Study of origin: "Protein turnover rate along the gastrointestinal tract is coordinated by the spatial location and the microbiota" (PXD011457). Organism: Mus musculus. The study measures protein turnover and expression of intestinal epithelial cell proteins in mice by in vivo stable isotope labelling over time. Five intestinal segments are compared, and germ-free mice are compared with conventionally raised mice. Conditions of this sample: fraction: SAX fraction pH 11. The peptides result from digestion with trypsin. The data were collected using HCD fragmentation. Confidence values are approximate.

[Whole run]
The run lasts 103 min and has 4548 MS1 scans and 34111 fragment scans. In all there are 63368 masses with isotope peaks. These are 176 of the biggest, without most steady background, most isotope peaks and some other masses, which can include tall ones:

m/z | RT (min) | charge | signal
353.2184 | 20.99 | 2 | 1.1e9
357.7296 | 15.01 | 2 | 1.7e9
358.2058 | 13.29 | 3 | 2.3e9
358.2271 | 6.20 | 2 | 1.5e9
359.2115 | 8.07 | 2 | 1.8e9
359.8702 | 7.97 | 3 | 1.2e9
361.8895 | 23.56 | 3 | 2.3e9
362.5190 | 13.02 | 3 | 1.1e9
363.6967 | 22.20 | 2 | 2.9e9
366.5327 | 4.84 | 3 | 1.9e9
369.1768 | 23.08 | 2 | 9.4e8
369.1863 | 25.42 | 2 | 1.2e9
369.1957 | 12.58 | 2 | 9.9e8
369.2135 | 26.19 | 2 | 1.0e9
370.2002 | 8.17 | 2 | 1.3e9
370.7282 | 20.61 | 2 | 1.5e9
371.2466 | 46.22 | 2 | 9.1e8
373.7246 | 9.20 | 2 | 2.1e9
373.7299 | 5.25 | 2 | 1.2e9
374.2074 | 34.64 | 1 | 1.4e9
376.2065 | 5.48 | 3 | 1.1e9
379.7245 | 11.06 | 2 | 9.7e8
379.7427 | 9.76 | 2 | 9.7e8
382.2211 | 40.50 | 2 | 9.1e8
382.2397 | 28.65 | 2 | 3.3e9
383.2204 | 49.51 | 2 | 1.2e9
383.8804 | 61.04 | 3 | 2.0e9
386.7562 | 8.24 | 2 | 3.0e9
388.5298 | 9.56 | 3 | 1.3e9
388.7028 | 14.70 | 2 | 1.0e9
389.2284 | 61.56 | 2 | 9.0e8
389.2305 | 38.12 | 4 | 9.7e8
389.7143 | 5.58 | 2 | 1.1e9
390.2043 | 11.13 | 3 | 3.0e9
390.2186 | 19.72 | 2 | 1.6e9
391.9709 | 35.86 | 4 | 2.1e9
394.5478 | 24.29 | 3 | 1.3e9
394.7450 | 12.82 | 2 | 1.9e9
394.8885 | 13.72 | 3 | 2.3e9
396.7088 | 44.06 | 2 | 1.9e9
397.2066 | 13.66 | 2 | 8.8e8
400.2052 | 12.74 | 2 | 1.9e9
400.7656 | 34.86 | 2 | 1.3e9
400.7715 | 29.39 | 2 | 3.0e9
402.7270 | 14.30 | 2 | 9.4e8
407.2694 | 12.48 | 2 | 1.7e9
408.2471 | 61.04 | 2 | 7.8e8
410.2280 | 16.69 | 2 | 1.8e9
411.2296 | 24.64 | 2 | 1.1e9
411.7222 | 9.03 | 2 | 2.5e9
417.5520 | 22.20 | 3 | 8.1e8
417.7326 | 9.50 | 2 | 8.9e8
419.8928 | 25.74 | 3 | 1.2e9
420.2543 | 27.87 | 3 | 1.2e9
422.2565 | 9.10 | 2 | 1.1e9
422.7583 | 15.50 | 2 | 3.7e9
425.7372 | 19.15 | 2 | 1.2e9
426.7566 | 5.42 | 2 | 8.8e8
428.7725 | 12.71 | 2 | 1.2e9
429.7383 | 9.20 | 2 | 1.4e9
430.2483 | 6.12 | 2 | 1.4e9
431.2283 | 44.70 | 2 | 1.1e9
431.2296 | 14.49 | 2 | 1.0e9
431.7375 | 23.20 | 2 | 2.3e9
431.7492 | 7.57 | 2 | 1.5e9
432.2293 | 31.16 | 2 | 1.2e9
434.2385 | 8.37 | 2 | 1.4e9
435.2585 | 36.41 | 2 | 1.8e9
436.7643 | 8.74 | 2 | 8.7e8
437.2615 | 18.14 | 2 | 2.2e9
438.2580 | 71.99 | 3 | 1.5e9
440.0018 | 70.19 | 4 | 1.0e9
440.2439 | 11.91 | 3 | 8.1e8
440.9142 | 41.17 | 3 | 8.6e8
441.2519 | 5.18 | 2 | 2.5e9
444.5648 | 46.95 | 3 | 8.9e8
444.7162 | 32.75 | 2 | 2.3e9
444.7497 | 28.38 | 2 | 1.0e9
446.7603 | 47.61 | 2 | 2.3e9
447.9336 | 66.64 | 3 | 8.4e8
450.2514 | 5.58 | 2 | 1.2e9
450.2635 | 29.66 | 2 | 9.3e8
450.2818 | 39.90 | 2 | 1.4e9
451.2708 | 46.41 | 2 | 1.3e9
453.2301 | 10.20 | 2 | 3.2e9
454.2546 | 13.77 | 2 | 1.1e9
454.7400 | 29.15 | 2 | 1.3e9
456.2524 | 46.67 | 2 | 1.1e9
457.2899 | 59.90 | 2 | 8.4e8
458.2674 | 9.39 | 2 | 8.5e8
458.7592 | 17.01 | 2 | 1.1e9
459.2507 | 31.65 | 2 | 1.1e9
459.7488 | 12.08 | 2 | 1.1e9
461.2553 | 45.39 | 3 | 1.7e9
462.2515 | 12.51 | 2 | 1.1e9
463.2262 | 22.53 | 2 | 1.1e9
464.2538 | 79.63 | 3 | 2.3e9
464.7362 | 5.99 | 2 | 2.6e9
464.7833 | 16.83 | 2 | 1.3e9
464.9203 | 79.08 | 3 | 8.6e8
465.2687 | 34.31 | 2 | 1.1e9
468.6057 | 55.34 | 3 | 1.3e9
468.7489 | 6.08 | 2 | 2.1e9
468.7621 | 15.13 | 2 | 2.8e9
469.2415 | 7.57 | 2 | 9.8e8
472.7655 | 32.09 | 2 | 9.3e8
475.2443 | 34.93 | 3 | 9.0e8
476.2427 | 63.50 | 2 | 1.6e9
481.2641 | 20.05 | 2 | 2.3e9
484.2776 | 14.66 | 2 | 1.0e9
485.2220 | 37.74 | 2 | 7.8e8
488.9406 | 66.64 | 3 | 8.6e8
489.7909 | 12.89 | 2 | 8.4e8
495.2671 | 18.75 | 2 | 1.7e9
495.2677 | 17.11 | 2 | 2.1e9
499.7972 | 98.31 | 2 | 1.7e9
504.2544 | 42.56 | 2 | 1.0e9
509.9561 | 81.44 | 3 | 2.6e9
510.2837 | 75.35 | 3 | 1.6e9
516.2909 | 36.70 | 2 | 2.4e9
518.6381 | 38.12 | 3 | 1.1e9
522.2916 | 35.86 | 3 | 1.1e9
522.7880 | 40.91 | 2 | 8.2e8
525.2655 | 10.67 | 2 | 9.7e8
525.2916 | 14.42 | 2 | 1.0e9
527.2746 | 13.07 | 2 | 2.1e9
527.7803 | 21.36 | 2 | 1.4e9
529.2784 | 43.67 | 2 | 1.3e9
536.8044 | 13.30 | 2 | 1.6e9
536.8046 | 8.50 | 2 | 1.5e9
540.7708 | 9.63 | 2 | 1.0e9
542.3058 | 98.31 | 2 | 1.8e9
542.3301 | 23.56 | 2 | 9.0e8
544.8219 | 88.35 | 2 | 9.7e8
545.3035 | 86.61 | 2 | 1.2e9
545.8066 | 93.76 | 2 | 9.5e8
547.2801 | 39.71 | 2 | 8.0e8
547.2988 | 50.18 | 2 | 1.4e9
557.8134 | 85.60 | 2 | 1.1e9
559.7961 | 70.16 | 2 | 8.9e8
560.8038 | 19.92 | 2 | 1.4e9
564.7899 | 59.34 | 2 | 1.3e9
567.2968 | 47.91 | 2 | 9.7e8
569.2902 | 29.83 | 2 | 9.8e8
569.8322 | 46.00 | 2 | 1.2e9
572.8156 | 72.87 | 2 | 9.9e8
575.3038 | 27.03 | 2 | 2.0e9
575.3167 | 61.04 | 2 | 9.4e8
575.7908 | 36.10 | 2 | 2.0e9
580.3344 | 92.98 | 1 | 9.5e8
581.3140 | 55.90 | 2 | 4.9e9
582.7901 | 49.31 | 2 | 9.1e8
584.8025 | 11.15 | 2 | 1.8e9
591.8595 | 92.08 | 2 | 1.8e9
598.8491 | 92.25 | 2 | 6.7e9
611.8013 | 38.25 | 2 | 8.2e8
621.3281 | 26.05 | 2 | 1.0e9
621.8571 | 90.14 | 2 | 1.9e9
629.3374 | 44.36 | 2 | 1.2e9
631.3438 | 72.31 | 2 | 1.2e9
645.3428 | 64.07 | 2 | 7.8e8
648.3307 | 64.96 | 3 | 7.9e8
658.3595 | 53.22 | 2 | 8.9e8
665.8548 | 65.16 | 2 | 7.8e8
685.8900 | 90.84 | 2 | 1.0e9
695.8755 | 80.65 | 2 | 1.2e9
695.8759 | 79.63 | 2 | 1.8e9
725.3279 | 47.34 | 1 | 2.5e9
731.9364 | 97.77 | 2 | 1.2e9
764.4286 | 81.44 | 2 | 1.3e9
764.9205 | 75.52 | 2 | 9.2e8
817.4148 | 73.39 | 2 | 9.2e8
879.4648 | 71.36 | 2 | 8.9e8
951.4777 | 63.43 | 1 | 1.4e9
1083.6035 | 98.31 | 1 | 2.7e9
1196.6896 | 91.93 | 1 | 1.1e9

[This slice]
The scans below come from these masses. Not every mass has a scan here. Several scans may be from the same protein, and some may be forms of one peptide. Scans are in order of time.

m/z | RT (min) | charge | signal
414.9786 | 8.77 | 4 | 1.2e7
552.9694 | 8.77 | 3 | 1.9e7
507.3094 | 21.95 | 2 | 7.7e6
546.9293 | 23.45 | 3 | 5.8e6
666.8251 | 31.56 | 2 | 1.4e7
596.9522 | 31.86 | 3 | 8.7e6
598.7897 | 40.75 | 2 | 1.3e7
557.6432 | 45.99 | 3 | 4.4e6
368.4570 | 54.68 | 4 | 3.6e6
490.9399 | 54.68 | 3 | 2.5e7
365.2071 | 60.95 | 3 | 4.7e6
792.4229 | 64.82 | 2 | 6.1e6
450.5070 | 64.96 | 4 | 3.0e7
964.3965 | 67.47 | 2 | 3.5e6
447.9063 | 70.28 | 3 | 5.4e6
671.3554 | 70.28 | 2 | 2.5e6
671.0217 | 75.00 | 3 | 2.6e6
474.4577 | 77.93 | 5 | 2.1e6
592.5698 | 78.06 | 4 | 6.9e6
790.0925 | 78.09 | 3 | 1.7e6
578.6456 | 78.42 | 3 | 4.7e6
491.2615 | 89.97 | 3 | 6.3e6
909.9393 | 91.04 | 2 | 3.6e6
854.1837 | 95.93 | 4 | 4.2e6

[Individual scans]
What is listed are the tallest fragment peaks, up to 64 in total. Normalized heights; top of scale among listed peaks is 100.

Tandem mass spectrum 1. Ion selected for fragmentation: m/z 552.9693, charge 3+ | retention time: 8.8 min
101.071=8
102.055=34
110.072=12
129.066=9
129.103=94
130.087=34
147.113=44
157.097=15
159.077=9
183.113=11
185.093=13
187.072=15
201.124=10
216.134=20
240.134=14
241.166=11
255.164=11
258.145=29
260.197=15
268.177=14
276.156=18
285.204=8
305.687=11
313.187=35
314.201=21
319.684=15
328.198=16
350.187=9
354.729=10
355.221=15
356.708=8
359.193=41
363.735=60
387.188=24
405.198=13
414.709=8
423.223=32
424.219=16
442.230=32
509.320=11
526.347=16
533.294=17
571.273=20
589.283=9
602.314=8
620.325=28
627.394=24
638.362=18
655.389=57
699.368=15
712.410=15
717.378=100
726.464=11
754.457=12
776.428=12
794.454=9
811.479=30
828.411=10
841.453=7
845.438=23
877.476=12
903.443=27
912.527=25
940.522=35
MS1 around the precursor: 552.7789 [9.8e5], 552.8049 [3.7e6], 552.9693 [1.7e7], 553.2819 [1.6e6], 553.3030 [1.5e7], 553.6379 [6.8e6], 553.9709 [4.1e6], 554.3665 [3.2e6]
What each peak is: y6 717.378, y6++ 359.193, y8 903.443, b2 285.204, b6 754.457, b7 811.479, b8 940.522, b13++ 776.428, y6-H2O 699.368, y6-H2O++ 350.187, y7-H2O 828.411, y7-H2O++ 414.709, b2-NH3 268.177, b7-NH3 794.454, a6 726.464, a8 912.527, E immonium 102.055
Ranking:
  RKIIENGETEK(+57.02)PVS, probability 25%
  RKIIENGETE(+57.02)KPVS, probability 10%
Localization is not certain.

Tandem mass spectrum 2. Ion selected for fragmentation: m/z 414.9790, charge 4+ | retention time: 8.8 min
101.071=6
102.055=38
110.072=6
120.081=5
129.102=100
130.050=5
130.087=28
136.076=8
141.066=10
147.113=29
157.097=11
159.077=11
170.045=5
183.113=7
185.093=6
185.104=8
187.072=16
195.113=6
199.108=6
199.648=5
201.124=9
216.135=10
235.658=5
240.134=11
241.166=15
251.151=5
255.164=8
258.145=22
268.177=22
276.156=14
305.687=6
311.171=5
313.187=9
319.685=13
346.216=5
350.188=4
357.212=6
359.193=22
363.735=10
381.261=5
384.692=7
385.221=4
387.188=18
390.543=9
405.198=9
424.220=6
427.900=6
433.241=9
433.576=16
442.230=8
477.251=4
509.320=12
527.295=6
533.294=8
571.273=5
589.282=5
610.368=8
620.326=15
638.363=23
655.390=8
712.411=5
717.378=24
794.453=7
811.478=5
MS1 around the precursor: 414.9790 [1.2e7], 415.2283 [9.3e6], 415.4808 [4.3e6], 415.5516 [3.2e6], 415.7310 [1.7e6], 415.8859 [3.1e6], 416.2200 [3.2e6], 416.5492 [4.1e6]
What each peak is: y6 717.378, y6++ 359.193, b3++ 199.648, b7 811.478, y6-H2O++ 350.188, b2-NH3 268.177, b3-NH3 381.261, b7-NH3 794.453, E immonium 102.055
Ranking:
  RKIIENGETEK(+57.02)PVS, probability 30%
  TVVC(+57.02)KHWLRGLC(+57.02)K, probability 15%
  RKIIENGETE(+57.02)KPVS, probability 10%

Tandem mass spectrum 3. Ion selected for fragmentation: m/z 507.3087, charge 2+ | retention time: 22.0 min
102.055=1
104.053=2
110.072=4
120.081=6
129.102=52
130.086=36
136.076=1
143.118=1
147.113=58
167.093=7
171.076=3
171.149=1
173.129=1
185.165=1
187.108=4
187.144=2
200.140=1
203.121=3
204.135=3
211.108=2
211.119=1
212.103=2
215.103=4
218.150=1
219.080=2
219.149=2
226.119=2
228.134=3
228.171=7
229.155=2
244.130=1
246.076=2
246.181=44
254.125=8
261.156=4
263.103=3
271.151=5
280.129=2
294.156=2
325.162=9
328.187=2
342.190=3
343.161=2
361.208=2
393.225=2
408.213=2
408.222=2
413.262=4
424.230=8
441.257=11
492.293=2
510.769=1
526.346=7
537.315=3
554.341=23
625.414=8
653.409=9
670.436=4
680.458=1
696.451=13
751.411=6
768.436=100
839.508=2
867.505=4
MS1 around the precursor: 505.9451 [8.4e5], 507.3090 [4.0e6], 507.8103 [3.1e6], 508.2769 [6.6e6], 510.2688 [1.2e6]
What each peak is: y1 147.113, y2 246.181, y3 361.208, b2 271.151, b3 342.190, b4 441.257, b5 554.341, b6 653.409, b7 768.436, b8 867.505, y1-H2O 129.102, y1-NH3 130.086, y2-H2O 228.171, y2-NH3 229.155, b2-NH3 254.125, b3-NH3 325.162, b4-NH3 424.230, b5-NH3 537.315, b7-NH3 751.411, a4 413.262, a5 526.346, a6 625.414, a8 839.508, internal-VD-CO 187.108, internal-VD 215.103, internal-IVD 328.187
Ranking:
  NRAVIVDVK, probability 99%

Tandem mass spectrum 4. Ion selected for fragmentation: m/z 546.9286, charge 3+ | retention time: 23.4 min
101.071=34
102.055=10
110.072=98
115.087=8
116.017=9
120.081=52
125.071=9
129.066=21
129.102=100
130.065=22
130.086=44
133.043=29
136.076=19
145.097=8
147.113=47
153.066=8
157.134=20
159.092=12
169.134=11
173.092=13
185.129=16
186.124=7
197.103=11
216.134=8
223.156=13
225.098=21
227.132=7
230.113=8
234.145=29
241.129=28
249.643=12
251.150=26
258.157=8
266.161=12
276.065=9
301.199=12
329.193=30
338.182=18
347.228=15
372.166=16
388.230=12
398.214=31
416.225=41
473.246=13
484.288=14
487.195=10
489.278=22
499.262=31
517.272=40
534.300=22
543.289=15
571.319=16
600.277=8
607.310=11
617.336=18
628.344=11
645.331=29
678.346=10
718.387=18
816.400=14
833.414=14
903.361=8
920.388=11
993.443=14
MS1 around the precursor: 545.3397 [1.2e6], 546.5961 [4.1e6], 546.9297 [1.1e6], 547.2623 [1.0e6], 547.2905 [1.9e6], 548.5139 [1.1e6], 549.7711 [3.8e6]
What each peak is: y1 147.113, y2 234.145, y3 347.228, y4 484.288, y5 571.319, y6 718.387, y7 833.414, y8 993.443, b2 258.157, b3 329.193, b4 416.225, b5 517.272, b6 645.331, b8 920.388, y1-H2O 129.102, y1-NH3 130.086, y2-H2O 216.134, b2-NH3 241.129, b4-H2O 398.214, b5-H2O 499.262, b8-NH3 903.361, a3 301.199, a4 388.230, a5 489.278, a6 617.336, internal-TA-CO 145.097, internal-TA 173.092, internal-SH-CO 197.103, internal-HL-CO 223.156, internal-SH 225.098, internal-TQ 230.113, internal-HL 251.150, internal-C(+57.02)D 276.065, internal-SHL 338.182, internal-FSH 372.166, internal-DFSH 487.195, Q immonium 101.071, H immonium 110.072, F immonium 120.081, C(cam) immonium 133.043
Ranking:
  RTASTQC(+57.02)DFSHLSK isolated at M+1, probability 99%

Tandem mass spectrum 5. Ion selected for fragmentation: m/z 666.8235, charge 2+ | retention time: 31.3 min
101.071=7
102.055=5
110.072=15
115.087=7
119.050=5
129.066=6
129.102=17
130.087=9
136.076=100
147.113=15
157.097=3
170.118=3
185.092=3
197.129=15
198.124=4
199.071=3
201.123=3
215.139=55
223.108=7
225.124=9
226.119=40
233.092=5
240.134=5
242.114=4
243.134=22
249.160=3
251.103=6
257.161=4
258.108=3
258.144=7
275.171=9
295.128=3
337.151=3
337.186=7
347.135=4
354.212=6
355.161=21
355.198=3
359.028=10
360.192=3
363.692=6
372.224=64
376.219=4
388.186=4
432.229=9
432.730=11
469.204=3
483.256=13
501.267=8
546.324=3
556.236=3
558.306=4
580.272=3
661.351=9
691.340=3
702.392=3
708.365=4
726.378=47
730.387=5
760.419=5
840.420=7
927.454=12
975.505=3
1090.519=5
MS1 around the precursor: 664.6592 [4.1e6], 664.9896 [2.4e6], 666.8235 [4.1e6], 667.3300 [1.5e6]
What each peak is: y1 147.113, y2 275.171, y3 372.224, y4 501.267, y6 726.378, y6++ 363.692, y7 840.420, y8 927.454, y9 1090.519, b2 243.134, y1-H2O 129.102, y1-NH3 130.087, y2-H2O 257.161, y2-NH3 258.144, y3-H2O 354.212, y3-NH3 355.198, y4-H2O 483.256, y6-H2O 708.365, b2-H2O 225.124, b3-H2O 388.186, a1 102.055, a2 215.139, internal-PQ-CO 198.124, internal-YS-CO 223.108, internal-PQ 226.119, internal-YS-H2O 233.092, internal-YS 251.103, internal-QE 258.108, internal-PQE-H2O 337.151, internal-PQE 355.161, internal-NPQE 469.204, internal-PQEPQ 580.272, Q immonium 101.071, Y immonium 136.076
Ranking:
  ELYSNPQEPQK, probability 99%

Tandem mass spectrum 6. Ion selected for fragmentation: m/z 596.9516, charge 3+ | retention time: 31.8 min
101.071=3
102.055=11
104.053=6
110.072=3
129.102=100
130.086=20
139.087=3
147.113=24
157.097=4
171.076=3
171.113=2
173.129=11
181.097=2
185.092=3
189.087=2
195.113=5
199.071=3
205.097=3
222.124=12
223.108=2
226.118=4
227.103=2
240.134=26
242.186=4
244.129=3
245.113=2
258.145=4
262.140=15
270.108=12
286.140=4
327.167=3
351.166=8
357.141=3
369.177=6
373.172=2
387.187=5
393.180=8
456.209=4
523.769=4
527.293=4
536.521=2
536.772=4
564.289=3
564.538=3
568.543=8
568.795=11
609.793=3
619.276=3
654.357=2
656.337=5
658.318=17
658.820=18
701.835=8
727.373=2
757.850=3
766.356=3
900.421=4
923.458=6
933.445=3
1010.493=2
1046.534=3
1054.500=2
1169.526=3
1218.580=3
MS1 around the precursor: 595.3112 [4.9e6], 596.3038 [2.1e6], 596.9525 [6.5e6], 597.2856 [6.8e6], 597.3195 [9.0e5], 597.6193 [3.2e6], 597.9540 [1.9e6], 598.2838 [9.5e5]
What each peak is: y1 147.113, y2 262.140, y3 393.180, y5 619.276, y8 933.445, y9 1046.534, y9++ 523.769, y11 1218.580, y11++ 609.793, y12++ 658.318, y13++ 701.835, y14++ 766.356, b2 258.145, b3 387.187, b5++ 286.140, y1-H2O 129.102, y1-NH3 130.086, y2-H2O 244.129, y2-NH3 245.113, y14-NH3++ 757.850, b2-H2O 240.134, b3-H2O 369.177, b3-H2O++ 185.092, b4-H2O 456.209, a1 102.055, internal-PE 227.103, internal-PGD 270.108, internal-SPGD 357.141, M immonium 104.053, y12++ iso1 658.820
Ranking:
  EKESPGDLARSPEMDK, probability 99%

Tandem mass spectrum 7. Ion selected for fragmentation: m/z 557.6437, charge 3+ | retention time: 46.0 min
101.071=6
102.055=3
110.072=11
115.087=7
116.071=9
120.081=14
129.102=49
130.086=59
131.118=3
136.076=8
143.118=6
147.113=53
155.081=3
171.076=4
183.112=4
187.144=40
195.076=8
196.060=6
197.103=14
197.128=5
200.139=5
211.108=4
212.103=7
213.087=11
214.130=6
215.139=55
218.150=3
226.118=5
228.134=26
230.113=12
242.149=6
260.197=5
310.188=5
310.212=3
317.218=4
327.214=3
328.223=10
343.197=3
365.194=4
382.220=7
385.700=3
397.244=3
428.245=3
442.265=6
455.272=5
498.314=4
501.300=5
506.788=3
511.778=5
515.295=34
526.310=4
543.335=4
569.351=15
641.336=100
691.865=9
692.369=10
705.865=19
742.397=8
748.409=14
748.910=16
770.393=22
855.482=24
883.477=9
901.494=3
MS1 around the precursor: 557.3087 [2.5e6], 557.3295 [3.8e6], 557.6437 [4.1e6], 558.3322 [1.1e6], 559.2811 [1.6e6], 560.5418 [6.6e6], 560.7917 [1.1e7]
What each peak is: y1 147.113, y2 260.197, y3 317.218, y5 501.300, y9++ 515.295, b2 214.130, b3 327.214, b4 455.272, b5 526.310, b6 641.336, b9++ 511.778, b13++ 705.865, y1-H2O 129.102, y1-NH3 130.086, y5-H2O++ 242.149, b2-NH3 197.103, b3-NH3 310.188, a5 498.314, internal-DP 213.087, internal-PQ 226.118, internal-PQR 382.220, Q immonium 101.071, F immonium 120.081
Ranking:
  GRLQADPQRFPSGIK isolated at M+1, probability 99%

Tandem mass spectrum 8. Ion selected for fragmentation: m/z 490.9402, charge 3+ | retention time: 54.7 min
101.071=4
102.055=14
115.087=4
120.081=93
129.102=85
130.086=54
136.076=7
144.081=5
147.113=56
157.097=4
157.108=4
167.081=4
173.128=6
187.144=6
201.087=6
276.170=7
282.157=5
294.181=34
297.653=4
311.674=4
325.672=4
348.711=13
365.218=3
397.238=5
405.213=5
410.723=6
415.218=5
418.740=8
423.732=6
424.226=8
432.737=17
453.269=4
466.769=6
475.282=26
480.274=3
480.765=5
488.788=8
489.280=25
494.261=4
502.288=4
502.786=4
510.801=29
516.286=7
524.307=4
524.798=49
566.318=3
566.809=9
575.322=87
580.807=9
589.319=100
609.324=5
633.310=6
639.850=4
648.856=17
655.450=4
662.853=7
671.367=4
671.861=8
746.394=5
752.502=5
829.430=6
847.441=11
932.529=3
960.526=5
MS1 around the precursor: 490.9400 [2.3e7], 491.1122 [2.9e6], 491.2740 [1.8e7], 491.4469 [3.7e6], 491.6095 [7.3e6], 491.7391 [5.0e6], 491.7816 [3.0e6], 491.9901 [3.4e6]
What each peak is: y1 147.113, y2 294.181, y4 494.261, b4++ 282.157, b5++ 325.672, b7++ 432.737, b8++ 489.280, b9++ 524.798, b10++ 589.319, b11++ 662.853, y1-H2O 129.102, y1-NH3 130.086, y2-H2O 276.170, y3-H2O 405.213, y11-H2O++ 648.856, b5-NH3 633.310, b6-NH3 746.394, b7-NH3 847.441, b7-H2O++ 423.732, b7-NH3++ 424.226, b8-NH3 960.526, b8-H2O++ 480.274, b8-NH3++ 480.765, b9-NH3++ 516.286, b10-NH3++ 580.807, internal-AE 201.087, internal-TIAE 415.218, E immonium 102.055, F immonium 120.081, Y immonium 136.076
Ranking:
  RYSRSLTIAEFK, probability 99%

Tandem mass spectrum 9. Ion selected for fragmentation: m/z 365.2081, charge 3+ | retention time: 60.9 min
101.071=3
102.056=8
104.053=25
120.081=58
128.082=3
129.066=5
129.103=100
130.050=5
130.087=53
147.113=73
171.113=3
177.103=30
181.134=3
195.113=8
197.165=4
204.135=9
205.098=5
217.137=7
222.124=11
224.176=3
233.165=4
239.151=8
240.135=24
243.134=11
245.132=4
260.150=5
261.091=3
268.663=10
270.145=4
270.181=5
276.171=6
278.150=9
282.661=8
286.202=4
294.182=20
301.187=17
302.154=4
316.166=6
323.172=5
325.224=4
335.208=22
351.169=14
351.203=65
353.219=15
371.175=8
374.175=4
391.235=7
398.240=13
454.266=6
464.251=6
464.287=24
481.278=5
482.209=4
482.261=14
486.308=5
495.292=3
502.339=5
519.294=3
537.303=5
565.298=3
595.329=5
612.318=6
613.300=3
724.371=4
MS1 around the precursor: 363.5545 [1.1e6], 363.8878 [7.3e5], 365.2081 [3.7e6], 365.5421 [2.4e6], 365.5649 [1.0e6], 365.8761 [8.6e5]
What each peak is: y1 147.113, y2 294.182, y3 351.203, y4 464.287, y5 595.329, y6 724.371, y1-H2O 129.103, y1-NH3 130.087, y2-H2O 276.171, b2-H2O 239.151, b2-NH3 240.135, b3-NH3 353.219, b4-H2O 481.278, b4-NH3 482.261, b5-H2O 612.318, b5-NH3 613.300, a1 101.071, internal-IG 171.113, internal-GF-CO 177.103, internal-GF 205.098, internal-MI-CO 217.137, internal-LE 243.134, internal-MI 245.132, internal-EM 261.091, internal-MIG 302.154, internal-LEM 374.175, E immonium 102.056, M immonium 104.053, F immonium 120.081
Ranking:
  QKLEMIGFK, probability 99%

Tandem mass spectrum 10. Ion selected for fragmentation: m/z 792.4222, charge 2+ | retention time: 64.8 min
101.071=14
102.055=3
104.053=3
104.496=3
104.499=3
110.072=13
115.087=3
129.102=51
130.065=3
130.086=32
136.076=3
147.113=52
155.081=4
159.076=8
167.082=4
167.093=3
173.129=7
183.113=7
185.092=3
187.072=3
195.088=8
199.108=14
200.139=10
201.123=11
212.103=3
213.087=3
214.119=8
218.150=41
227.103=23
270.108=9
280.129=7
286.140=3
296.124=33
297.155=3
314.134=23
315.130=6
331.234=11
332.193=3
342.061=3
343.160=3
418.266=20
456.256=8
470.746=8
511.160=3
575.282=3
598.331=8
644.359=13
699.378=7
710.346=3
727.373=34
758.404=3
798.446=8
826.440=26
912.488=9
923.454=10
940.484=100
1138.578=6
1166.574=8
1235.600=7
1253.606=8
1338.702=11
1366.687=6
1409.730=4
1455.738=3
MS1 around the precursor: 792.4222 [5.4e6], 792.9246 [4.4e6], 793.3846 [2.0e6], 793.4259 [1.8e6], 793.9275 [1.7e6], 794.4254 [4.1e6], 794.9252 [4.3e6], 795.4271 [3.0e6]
What each peak is: y1 147.113, y2 218.150, y3 331.234, y4 418.266, y6 644.359, y7 758.404, b4 456.256, b6 598.331, b7 727.373, b8 826.440, b9 940.484, b9++ 470.746, b11 1166.574, b12 1253.606, b13 1366.687, y1-H2O 129.102, y1-NH3 130.086, y2-H2O 200.139, y2-NH3 201.123, y14-H2O 1409.730, b7-NH3 710.346, b9-NH3 923.454, b11-NH3++ 575.282, b12-H2O 1235.600, a7 699.378, a8 798.446, a9 912.488, a11 1138.578, a13 1338.702, internal-PE-CO 199.108, internal-NP 212.103, internal-VN 214.119, internal-PE 227.103, internal-PES-H2O 296.124, internal-PES 314.134, internal-EVN 343.160, E immonium 102.055
Ranking:
  RGLEAAEVNPESLAK, probability 99%

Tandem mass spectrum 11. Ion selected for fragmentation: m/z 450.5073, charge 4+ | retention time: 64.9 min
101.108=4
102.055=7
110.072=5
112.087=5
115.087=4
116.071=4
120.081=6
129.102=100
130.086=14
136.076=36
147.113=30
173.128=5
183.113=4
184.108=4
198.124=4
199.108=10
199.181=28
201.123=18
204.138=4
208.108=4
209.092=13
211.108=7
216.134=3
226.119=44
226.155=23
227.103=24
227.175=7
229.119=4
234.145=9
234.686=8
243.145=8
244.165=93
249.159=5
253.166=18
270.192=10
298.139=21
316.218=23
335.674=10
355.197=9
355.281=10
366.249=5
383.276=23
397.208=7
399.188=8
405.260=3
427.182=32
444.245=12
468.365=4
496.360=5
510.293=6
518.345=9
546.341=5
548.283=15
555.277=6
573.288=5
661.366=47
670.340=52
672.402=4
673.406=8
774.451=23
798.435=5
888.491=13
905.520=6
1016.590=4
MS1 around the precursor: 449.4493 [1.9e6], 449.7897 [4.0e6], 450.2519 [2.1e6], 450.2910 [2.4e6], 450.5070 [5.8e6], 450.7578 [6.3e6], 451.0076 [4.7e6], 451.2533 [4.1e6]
What each peak is: y1 147.113, y2 244.165, y4 444.245, y5 573.288, y6 670.340, y6++ 335.674, y7 798.435, b2 227.175, b3 383.276, b4 496.360, b6 774.451, y1-H2O 129.102, y1-NH3 130.086, y2-H2O 226.155, y3-H2O 355.197, y5-H2O 555.277, b3-NH3 366.249, a2 199.181, a3 355.281, a4 468.365, internal-PEA 298.139, internal-PEAE 427.182, internal-LRIY 546.341, internal-RIYD 548.283, K immonium 101.108, E immonium 102.055, R-NH3 immonium 112.087, Y immonium 136.076
Ranking:
  LLRIYDLNKPEAEPK, probability 99%

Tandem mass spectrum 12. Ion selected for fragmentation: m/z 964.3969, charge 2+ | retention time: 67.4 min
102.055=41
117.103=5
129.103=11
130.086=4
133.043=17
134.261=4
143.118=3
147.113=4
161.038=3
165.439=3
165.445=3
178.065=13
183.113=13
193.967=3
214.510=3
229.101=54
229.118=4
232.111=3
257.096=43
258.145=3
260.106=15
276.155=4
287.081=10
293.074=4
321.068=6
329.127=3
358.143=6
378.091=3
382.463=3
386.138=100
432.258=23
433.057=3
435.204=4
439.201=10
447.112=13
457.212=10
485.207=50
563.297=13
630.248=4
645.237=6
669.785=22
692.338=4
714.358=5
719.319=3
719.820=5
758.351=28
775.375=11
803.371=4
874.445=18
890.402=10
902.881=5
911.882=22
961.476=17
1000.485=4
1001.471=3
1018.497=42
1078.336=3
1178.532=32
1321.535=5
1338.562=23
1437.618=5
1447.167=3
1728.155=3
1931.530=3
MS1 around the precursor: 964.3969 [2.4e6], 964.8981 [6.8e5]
What each peak is: none
Ranking: none found

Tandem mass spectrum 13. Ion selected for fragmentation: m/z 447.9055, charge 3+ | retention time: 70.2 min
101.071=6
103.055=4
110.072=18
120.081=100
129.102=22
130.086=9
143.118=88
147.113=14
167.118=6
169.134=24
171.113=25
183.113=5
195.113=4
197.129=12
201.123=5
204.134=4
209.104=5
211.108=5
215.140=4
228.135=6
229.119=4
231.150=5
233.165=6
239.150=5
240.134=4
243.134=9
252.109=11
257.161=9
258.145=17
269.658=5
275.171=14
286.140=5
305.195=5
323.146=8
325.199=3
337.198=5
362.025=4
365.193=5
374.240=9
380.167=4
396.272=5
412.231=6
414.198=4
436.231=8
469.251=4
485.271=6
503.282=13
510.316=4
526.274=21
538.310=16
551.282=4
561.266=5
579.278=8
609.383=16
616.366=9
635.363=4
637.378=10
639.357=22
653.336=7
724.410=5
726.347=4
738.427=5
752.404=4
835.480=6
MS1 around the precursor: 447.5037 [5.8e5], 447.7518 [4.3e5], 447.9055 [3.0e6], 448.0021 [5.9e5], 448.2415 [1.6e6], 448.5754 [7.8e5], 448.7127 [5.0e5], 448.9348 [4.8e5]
What each peak is: y1 147.113, y2 275.171, y3 374.240, y4 503.282, y5 616.366, b5 579.278, b6 726.347, y1-H2O 129.102, y1-NH3 130.086, y2-H2O 257.161, y2-NH3 258.145, y4-H2O 485.271, b4-H2O 414.198, b5-H2O 561.266, a5 551.282, Q immonium 101.071, F immonium 120.081
Ranking:
  KTDSFFLEVQK, probability 99%

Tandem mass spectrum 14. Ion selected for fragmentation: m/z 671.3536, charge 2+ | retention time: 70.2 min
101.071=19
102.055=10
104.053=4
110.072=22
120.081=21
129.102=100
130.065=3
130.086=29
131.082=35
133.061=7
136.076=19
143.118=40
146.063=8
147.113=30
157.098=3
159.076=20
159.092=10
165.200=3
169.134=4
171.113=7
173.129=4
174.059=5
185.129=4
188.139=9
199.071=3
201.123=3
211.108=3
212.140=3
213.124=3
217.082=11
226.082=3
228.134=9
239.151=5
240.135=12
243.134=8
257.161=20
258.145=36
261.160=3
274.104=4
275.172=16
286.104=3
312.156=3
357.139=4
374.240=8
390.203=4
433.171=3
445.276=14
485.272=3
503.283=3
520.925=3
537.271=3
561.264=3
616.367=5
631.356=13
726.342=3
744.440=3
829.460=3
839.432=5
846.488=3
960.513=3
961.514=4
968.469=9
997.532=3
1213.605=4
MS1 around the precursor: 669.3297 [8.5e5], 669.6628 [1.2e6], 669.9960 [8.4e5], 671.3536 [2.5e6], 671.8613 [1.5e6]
The same neutral mass as scan 13, at another charge and at about the same time. The peaks in common include that scan's b6, y1, y2, y3, y4 and y5.
What each peak is: y1 147.113, y2 275.172, y3 374.240, y4 503.283, y5 616.367, y8 997.532, y10 1213.605, b6 726.342, b7 839.432, b8 968.469, y1-H2O 129.102, y1-NH3 130.086, y2-H2O 257.161, y2-NH3 258.145, y4-H2O 485.272, b2-H2O 212.140, b2-NH3 213.124, b5-H2O 561.264, internal-FLE 390.203, internal-FFLE 537.271, Q immonium 101.071, E immonium 102.055, F immonium 120.081
Ranking:
  KTDSFFLEVQK, probability 99%

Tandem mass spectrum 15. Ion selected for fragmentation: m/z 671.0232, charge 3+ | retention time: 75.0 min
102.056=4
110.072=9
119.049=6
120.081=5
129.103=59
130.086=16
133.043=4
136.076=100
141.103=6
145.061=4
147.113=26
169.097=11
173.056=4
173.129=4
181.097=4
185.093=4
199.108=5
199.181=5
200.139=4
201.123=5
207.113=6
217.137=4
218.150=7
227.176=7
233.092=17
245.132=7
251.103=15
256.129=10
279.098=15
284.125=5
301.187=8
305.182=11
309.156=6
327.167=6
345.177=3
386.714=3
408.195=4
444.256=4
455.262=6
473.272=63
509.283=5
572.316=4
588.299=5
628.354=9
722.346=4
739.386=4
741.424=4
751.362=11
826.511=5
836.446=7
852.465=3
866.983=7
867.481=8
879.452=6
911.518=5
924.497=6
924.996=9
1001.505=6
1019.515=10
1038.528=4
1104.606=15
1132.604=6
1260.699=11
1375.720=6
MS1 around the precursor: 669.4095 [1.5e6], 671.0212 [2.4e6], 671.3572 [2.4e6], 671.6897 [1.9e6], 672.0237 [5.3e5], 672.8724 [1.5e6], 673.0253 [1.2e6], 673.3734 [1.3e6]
What each peak is: y1 147.113, y2 218.150, y3 305.182, y5 473.272, y6 588.299, y7 751.362, y8 879.452, y16++ 866.983, y17++ 924.497, b2 279.098, b6 722.346, b9 1019.515, b10 1132.604, b11 1260.699, y1-H2O 129.103, y1-NH3 130.086, y2-H2O 200.139, y2-NH3 201.123, y5-H2O 455.262, b9-H2O 1001.505, a2 251.103, a10 1104.606, internal-PA-CO 141.103, internal-PA 169.097, internal-PAS 256.129, internal-DPA 284.125, internal-PASA 327.167, internal-SSLR 444.256, Y immonium 136.076, y16++ iso1 867.481, y17++ iso1 924.996
Ranking:
  YDSSLRPLSIKYDPASAK, probability 99%

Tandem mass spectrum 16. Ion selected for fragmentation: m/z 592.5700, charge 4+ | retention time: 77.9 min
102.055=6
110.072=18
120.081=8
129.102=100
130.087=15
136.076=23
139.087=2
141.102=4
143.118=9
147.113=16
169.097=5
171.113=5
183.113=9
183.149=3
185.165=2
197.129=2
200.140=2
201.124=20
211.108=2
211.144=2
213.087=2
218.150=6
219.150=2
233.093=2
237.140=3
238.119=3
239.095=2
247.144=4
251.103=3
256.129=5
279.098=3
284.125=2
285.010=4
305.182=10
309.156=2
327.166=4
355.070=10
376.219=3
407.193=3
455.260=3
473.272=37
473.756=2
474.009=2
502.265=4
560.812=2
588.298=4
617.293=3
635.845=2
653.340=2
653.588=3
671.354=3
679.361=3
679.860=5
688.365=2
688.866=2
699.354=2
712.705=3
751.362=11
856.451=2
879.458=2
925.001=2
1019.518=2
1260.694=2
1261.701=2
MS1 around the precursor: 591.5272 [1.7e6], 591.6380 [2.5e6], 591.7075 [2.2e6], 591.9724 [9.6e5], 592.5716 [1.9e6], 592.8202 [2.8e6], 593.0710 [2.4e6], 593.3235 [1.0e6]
Against scan 15, this peptide measures about 356.20 Da heavier. The peaks in common include that scan's y1, y2, y3, y5, y6, y7 and y8.
What each peak is: y1 147.113, y2 218.150, y3 305.182, y4 376.219, y5 473.272, y5++ 237.140, y6 588.298, y7 751.362, y8 879.458, b12++ 688.365, y1-H2O 129.102, y1-NH3 130.087, y2-H2O 200.140, y5-H2O 455.260, b2-H2O 211.108, b4-H2O 502.265, b5-H2O 617.293, b11-H2O++ 635.845, b12-H2O++ 679.361, a1 102.055, a2 201.124, internal-PA-CO 141.102, internal-PA 169.097, internal-PL-CO 183.149, internal-PL 211.144, internal-DP 213.087, internal-PAS-H2O 238.119, internal-YD-CO 251.103, internal-PAS 256.129, internal-YD 279.098, internal-DPA 284.125, internal-PASA 327.166, internal-KYD 407.193, Y immonium 136.076, b12-H2O++ iso1 679.860, b12++ iso1 688.866
Ranking:
  EVKYDSSLRPLSIKYDPASAK, probability 90%

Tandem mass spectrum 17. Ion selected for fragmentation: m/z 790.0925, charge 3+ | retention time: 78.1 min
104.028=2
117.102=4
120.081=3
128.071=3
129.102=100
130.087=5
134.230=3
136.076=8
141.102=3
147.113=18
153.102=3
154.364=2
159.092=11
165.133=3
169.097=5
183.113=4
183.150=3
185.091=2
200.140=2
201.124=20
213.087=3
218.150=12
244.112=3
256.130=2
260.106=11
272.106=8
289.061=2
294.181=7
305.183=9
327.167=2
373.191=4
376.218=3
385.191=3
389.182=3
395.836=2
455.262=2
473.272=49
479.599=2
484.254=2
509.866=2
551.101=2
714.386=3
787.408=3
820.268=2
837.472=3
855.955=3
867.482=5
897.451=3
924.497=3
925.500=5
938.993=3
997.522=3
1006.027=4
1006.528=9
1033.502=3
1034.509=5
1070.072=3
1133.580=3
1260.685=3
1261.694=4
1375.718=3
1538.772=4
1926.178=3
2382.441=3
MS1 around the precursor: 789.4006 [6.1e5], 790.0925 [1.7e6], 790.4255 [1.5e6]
What each peak is: y1 147.113, y2 218.150, y3 305.183, y4 376.218, y5 473.272, y17++ 924.497, y18++ 1006.027, y19++ 1070.072, b12 1375.718, y1-H2O 129.102, y1-NH3 130.087, y2-H2O 200.140, y5-H2O 455.262, y18-NH3++ 997.522, b16-H2O++ 938.993, a2 201.124, internal-PAS 256.130, internal-PASA 327.167, Y immonium 136.076, y18++ iso1 1006.528
Ranking:
  EVKYDSSLRPLSIKYDPASAK isolated at M+1, probability 90%

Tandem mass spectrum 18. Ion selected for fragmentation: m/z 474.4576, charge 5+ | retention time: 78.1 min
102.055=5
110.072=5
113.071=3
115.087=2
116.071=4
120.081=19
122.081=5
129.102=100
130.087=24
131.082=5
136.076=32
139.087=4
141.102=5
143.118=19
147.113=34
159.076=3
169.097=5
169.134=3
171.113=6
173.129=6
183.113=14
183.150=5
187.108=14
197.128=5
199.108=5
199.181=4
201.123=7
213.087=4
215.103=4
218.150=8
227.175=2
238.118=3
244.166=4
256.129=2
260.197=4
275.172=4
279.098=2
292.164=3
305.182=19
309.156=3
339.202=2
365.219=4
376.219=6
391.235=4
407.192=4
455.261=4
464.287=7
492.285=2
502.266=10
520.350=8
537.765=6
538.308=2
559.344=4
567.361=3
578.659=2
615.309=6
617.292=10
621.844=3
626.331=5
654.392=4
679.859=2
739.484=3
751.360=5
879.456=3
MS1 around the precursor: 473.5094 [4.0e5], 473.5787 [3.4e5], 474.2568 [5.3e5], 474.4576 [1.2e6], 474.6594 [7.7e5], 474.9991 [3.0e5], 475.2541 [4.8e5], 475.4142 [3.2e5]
What each peak is: y1 147.113, y2 218.150, y3 305.182, y4 376.219, y7 751.360, y8 879.456, y1-H2O 129.102, y1-NH3 130.087, y5-H2O 455.261, b3-H2O 339.202, b4-H2O 502.266, b5-H2O 617.292, a1 102.055, a2 201.123, internal-PAS-H2O 238.118, internal-PAS 256.129, internal-VKY 391.235, internal-KYD 407.192, internal-SIKY 492.285, Y immonium 136.076
Ranking:
  EVKYDSSLRPLSIKYDPASAK isolated at M+1, probability 90%

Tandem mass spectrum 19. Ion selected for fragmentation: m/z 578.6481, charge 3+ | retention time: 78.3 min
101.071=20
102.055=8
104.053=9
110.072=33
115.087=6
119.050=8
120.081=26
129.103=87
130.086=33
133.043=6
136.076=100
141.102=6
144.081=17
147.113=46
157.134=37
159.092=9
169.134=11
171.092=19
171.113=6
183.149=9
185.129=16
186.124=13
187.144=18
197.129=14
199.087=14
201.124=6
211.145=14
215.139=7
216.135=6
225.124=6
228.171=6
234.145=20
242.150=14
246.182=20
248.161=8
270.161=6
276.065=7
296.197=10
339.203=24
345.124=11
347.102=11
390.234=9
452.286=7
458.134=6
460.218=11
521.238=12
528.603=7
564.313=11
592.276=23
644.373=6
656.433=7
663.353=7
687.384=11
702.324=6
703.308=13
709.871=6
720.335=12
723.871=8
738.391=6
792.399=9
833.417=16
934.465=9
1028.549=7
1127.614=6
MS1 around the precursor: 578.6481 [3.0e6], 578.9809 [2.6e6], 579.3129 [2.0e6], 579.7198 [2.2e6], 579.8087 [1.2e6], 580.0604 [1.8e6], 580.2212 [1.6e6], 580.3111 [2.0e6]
What each peak is: y1 147.113, y2 246.182, y4 521.238, y5 592.276, y6 720.335, y7 833.417, y8 934.465, b6 687.384, y1-H2O 129.103, y1-NH3 130.086, y2-H2O 228.171, y6-H2O 702.324, y6-NH3 703.308, internal-PLQ 339.203, internal-AC(+57.02)D 347.102, internal-PLQL 452.286, Q immonium 101.071, C(cam) immonium 133.043, Y immonium 136.076
Ranking:
  YGKPLQLTLQAC(+57.02)DVK, probability 99%

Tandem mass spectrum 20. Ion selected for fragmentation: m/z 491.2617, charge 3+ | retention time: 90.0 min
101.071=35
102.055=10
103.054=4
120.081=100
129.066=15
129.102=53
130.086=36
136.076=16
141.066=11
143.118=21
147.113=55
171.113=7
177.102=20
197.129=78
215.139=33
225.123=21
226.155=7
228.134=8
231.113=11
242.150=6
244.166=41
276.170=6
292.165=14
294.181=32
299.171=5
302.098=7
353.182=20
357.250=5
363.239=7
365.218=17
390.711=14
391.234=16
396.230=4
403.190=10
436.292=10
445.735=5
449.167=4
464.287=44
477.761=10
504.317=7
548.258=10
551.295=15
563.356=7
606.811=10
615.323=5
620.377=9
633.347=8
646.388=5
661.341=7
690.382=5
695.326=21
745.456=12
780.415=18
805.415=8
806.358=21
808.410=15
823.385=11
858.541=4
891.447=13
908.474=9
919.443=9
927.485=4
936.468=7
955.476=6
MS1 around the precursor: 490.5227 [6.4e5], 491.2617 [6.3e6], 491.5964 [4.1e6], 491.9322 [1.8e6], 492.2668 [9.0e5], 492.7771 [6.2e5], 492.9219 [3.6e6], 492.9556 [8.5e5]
What each peak is: y1 147.113, y2 294.181, y6++ 396.230, y7++ 477.761, y8++ 551.295, y9++ 615.323, y1-H2O 129.102, y1-NH3 130.086, y2-H2O 276.170, y9-NH3++ 606.811, b2-H2O 225.123, b3-H2O 353.182, a1 102.055, a2 215.139, internal-YRNN 548.258, Q immonium 101.071, F immonium 120.081, Y immonium 136.076
Ranking:
  ELQFYRNNIFK, probability 99%

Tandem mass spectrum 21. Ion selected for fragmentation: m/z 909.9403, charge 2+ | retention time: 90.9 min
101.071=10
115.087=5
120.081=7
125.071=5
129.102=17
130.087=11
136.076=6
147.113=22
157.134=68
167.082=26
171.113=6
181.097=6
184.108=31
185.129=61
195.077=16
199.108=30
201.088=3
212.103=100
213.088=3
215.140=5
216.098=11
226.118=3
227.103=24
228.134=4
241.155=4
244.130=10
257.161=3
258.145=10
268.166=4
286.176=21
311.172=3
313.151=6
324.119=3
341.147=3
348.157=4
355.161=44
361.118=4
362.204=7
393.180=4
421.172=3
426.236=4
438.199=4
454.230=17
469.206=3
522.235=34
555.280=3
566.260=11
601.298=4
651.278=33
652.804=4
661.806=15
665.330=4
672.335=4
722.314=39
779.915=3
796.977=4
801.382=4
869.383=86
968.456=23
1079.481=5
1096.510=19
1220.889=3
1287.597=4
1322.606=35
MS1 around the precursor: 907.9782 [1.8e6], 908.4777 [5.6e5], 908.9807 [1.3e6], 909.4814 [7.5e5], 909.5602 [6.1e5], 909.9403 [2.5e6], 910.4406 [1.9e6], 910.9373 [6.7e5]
What each peak is: y1 147.113, y3 362.204, y4 522.235, y5 651.278, y6 722.314, y7 869.383, y8 968.456, y9 1096.510, y11 1322.606, y11++ 661.806, b2 185.129, b3 286.176, y1-H2O 129.102, y1-NH3 130.087, y2-H2O 257.161, y2-NH3 258.145, y9-NH3 1079.481, y11-H2O++ 652.804, b3-H2O 268.166, a2 157.134, internal-TP-CO 171.113, internal-TP-H2O 181.097, internal-PN-CO 184.108, internal-TP 199.108, internal-AE 201.088, internal-PN 212.103, internal-IT 215.140, internal-SQ 216.098, internal-PE 227.103, internal-QV 228.134, internal-TPN 313.151, internal-NPE 341.147, internal-FAE 348.157, internal-PEQ 355.161, internal-AEC(+57.02) 361.118, internal-ITPN 426.236, internal-PNPE 438.199, internal-PEQV 454.230, internal-NPEQ 469.206, internal-PNPEQ 566.260, internal-PEQVF 601.298, internal-PNPEQV 665.330, internal-PEQVFA 672.335, Q immonium 101.071, F immonium 120.081
Ranking:
  AITPNPEQVFAEC(+57.02)SQK, probability 99%

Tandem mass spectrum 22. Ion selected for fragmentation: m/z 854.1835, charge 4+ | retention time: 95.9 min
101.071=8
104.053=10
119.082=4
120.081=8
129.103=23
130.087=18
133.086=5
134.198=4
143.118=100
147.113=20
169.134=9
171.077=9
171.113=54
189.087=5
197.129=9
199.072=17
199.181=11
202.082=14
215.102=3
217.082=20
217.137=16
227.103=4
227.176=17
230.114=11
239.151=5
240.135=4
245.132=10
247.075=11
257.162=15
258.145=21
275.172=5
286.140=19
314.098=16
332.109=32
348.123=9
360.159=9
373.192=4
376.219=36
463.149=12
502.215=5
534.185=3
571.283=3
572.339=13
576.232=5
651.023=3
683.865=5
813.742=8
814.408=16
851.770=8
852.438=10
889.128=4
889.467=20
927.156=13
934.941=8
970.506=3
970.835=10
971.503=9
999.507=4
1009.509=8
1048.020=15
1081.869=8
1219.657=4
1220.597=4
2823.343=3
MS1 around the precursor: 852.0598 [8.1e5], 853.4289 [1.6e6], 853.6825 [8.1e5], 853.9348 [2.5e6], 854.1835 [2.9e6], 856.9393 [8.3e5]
What each peak is: y1 147.113, y2 275.172, y3 376.219, y5 572.339, y9 999.507, y22+++ 813.742, y24+++ 889.128, y26+++ 970.506, b2 171.113, b3 286.140, b5 502.215, y1-H2O 129.103, y1-NH3 130.087, y2-H2O 257.162, b19-NH3++ 1048.020, a2 143.118, a3 258.145, internal-PV-CO 169.134, internal-DT-CO 189.087, internal-PV 197.129, internal-DT-H2O 199.072, internal-II-CO 199.181, internal-SN 202.082, internal-VD 215.102, internal-DT 217.082, internal-MI-CO 217.137, internal-PE 227.103, internal-II 227.176, internal-TQ 230.114, internal-MI 245.132, internal-DM 247.075, internal-DTD-H2O 314.098, internal-DTD 332.109, internal-TDM 348.123, internal-DMI 360.159, internal-DTDM 463.149, Q immonium 101.071, M immonium 104.053, y24+++ iso1 889.467, y26+++ iso1 970.835
Ranking:
  AVDTDMIILPC(+57.02)LSRPARSDQATPESNPVTQK isolated at M+3, probability 80%
  AVDTDMIILPC(+57.02)LSRPARSDQ(+0.98)ATPESNPVTQK isolated at M+2, probability 10%
Deamidation and a 13C precursor both add about 1 Da.

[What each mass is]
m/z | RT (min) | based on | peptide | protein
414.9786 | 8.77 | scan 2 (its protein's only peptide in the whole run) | RKIIENGETEK(+57.02)PVS (only a guess) | Rexo2, if the peptide is right (rests on one peptide)
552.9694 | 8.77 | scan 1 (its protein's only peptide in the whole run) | RKIIENGETEK(+57.02)PVS (only a guess) | Rexo2, if the peptide is right (rests on one peptide)
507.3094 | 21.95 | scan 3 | NRAVIVDVK | Zzef1
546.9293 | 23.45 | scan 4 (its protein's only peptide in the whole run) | RTASTQC(+57.02)DFSHLSK isolated at M+1 | Il10rb (rests on one peptide)
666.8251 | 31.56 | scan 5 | ELYSNPQEPQK | Mgam2-ps
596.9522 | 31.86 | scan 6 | EKESPGDLARSPEMDK | Zzef1
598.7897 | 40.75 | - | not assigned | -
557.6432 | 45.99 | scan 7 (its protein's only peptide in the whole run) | GRLQADPQRFPSGIK isolated at M+1 | Gla (rests on one peptide)
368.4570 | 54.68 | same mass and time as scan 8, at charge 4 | RYSRSLTIAEFK | Tbcb
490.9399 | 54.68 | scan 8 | RYSRSLTIAEFK | Tbcb
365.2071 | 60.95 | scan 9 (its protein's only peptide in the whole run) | QKLEMIGFK | Cog2 (rests on one peptide)
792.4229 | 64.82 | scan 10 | RGLEAAEVNPESLAK | Zzef1
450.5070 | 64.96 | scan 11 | LLRIYDLNKPEAEPK | Strap
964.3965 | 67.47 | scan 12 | not assigned | -
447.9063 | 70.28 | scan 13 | KTDSFFLEVQK | Zzef1
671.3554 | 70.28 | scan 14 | KTDSFFLEVQK | Zzef1
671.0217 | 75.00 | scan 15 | YDSSLRPLSIKYDPASAK | Ca13
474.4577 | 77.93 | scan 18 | EVKYDSSLRPLSIKYDPASAK isolated at M+1 | Ca13
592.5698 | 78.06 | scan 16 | EVKYDSSLRPLSIKYDPASAK | Ca13
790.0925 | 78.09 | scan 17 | EVKYDSSLRPLSIKYDPASAK isolated at M+1 | Ca13
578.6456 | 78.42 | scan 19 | YGKPLQLTLQAC(+57.02)DVK | Zzef1
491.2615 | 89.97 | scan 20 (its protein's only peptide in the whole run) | ELQFYRNNIFK | Rexo2 (rests on one peptide)
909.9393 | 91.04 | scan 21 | AITPNPEQVFAEC(+57.02)SQK | Zzef1
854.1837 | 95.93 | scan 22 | AVDTDMIILPC(+57.02)LSRPARSDQATPESNPVTQK isolated at M+3 (uncertain) | Zzef1

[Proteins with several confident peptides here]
- Scans 3, 6, 10, 13, 14, 19, 21 and 22: 7 peptides of Zinc finger ZZ-type and EF-hand domain-containing protein 1 (Zzef1, Q5SSH7). These scans cover residues 230-245, 524-538, 1404-1418, 2064-2079, 2246-2254, 2454-2464 and 2499-2529 of its 2924 residues.
- Scans 15, 16, 17 and 18: 2 peptides of Carbonic anhydrase 13 (Ca13, Q9D6N1). These scans cover residues 38-58 of its 262 residues.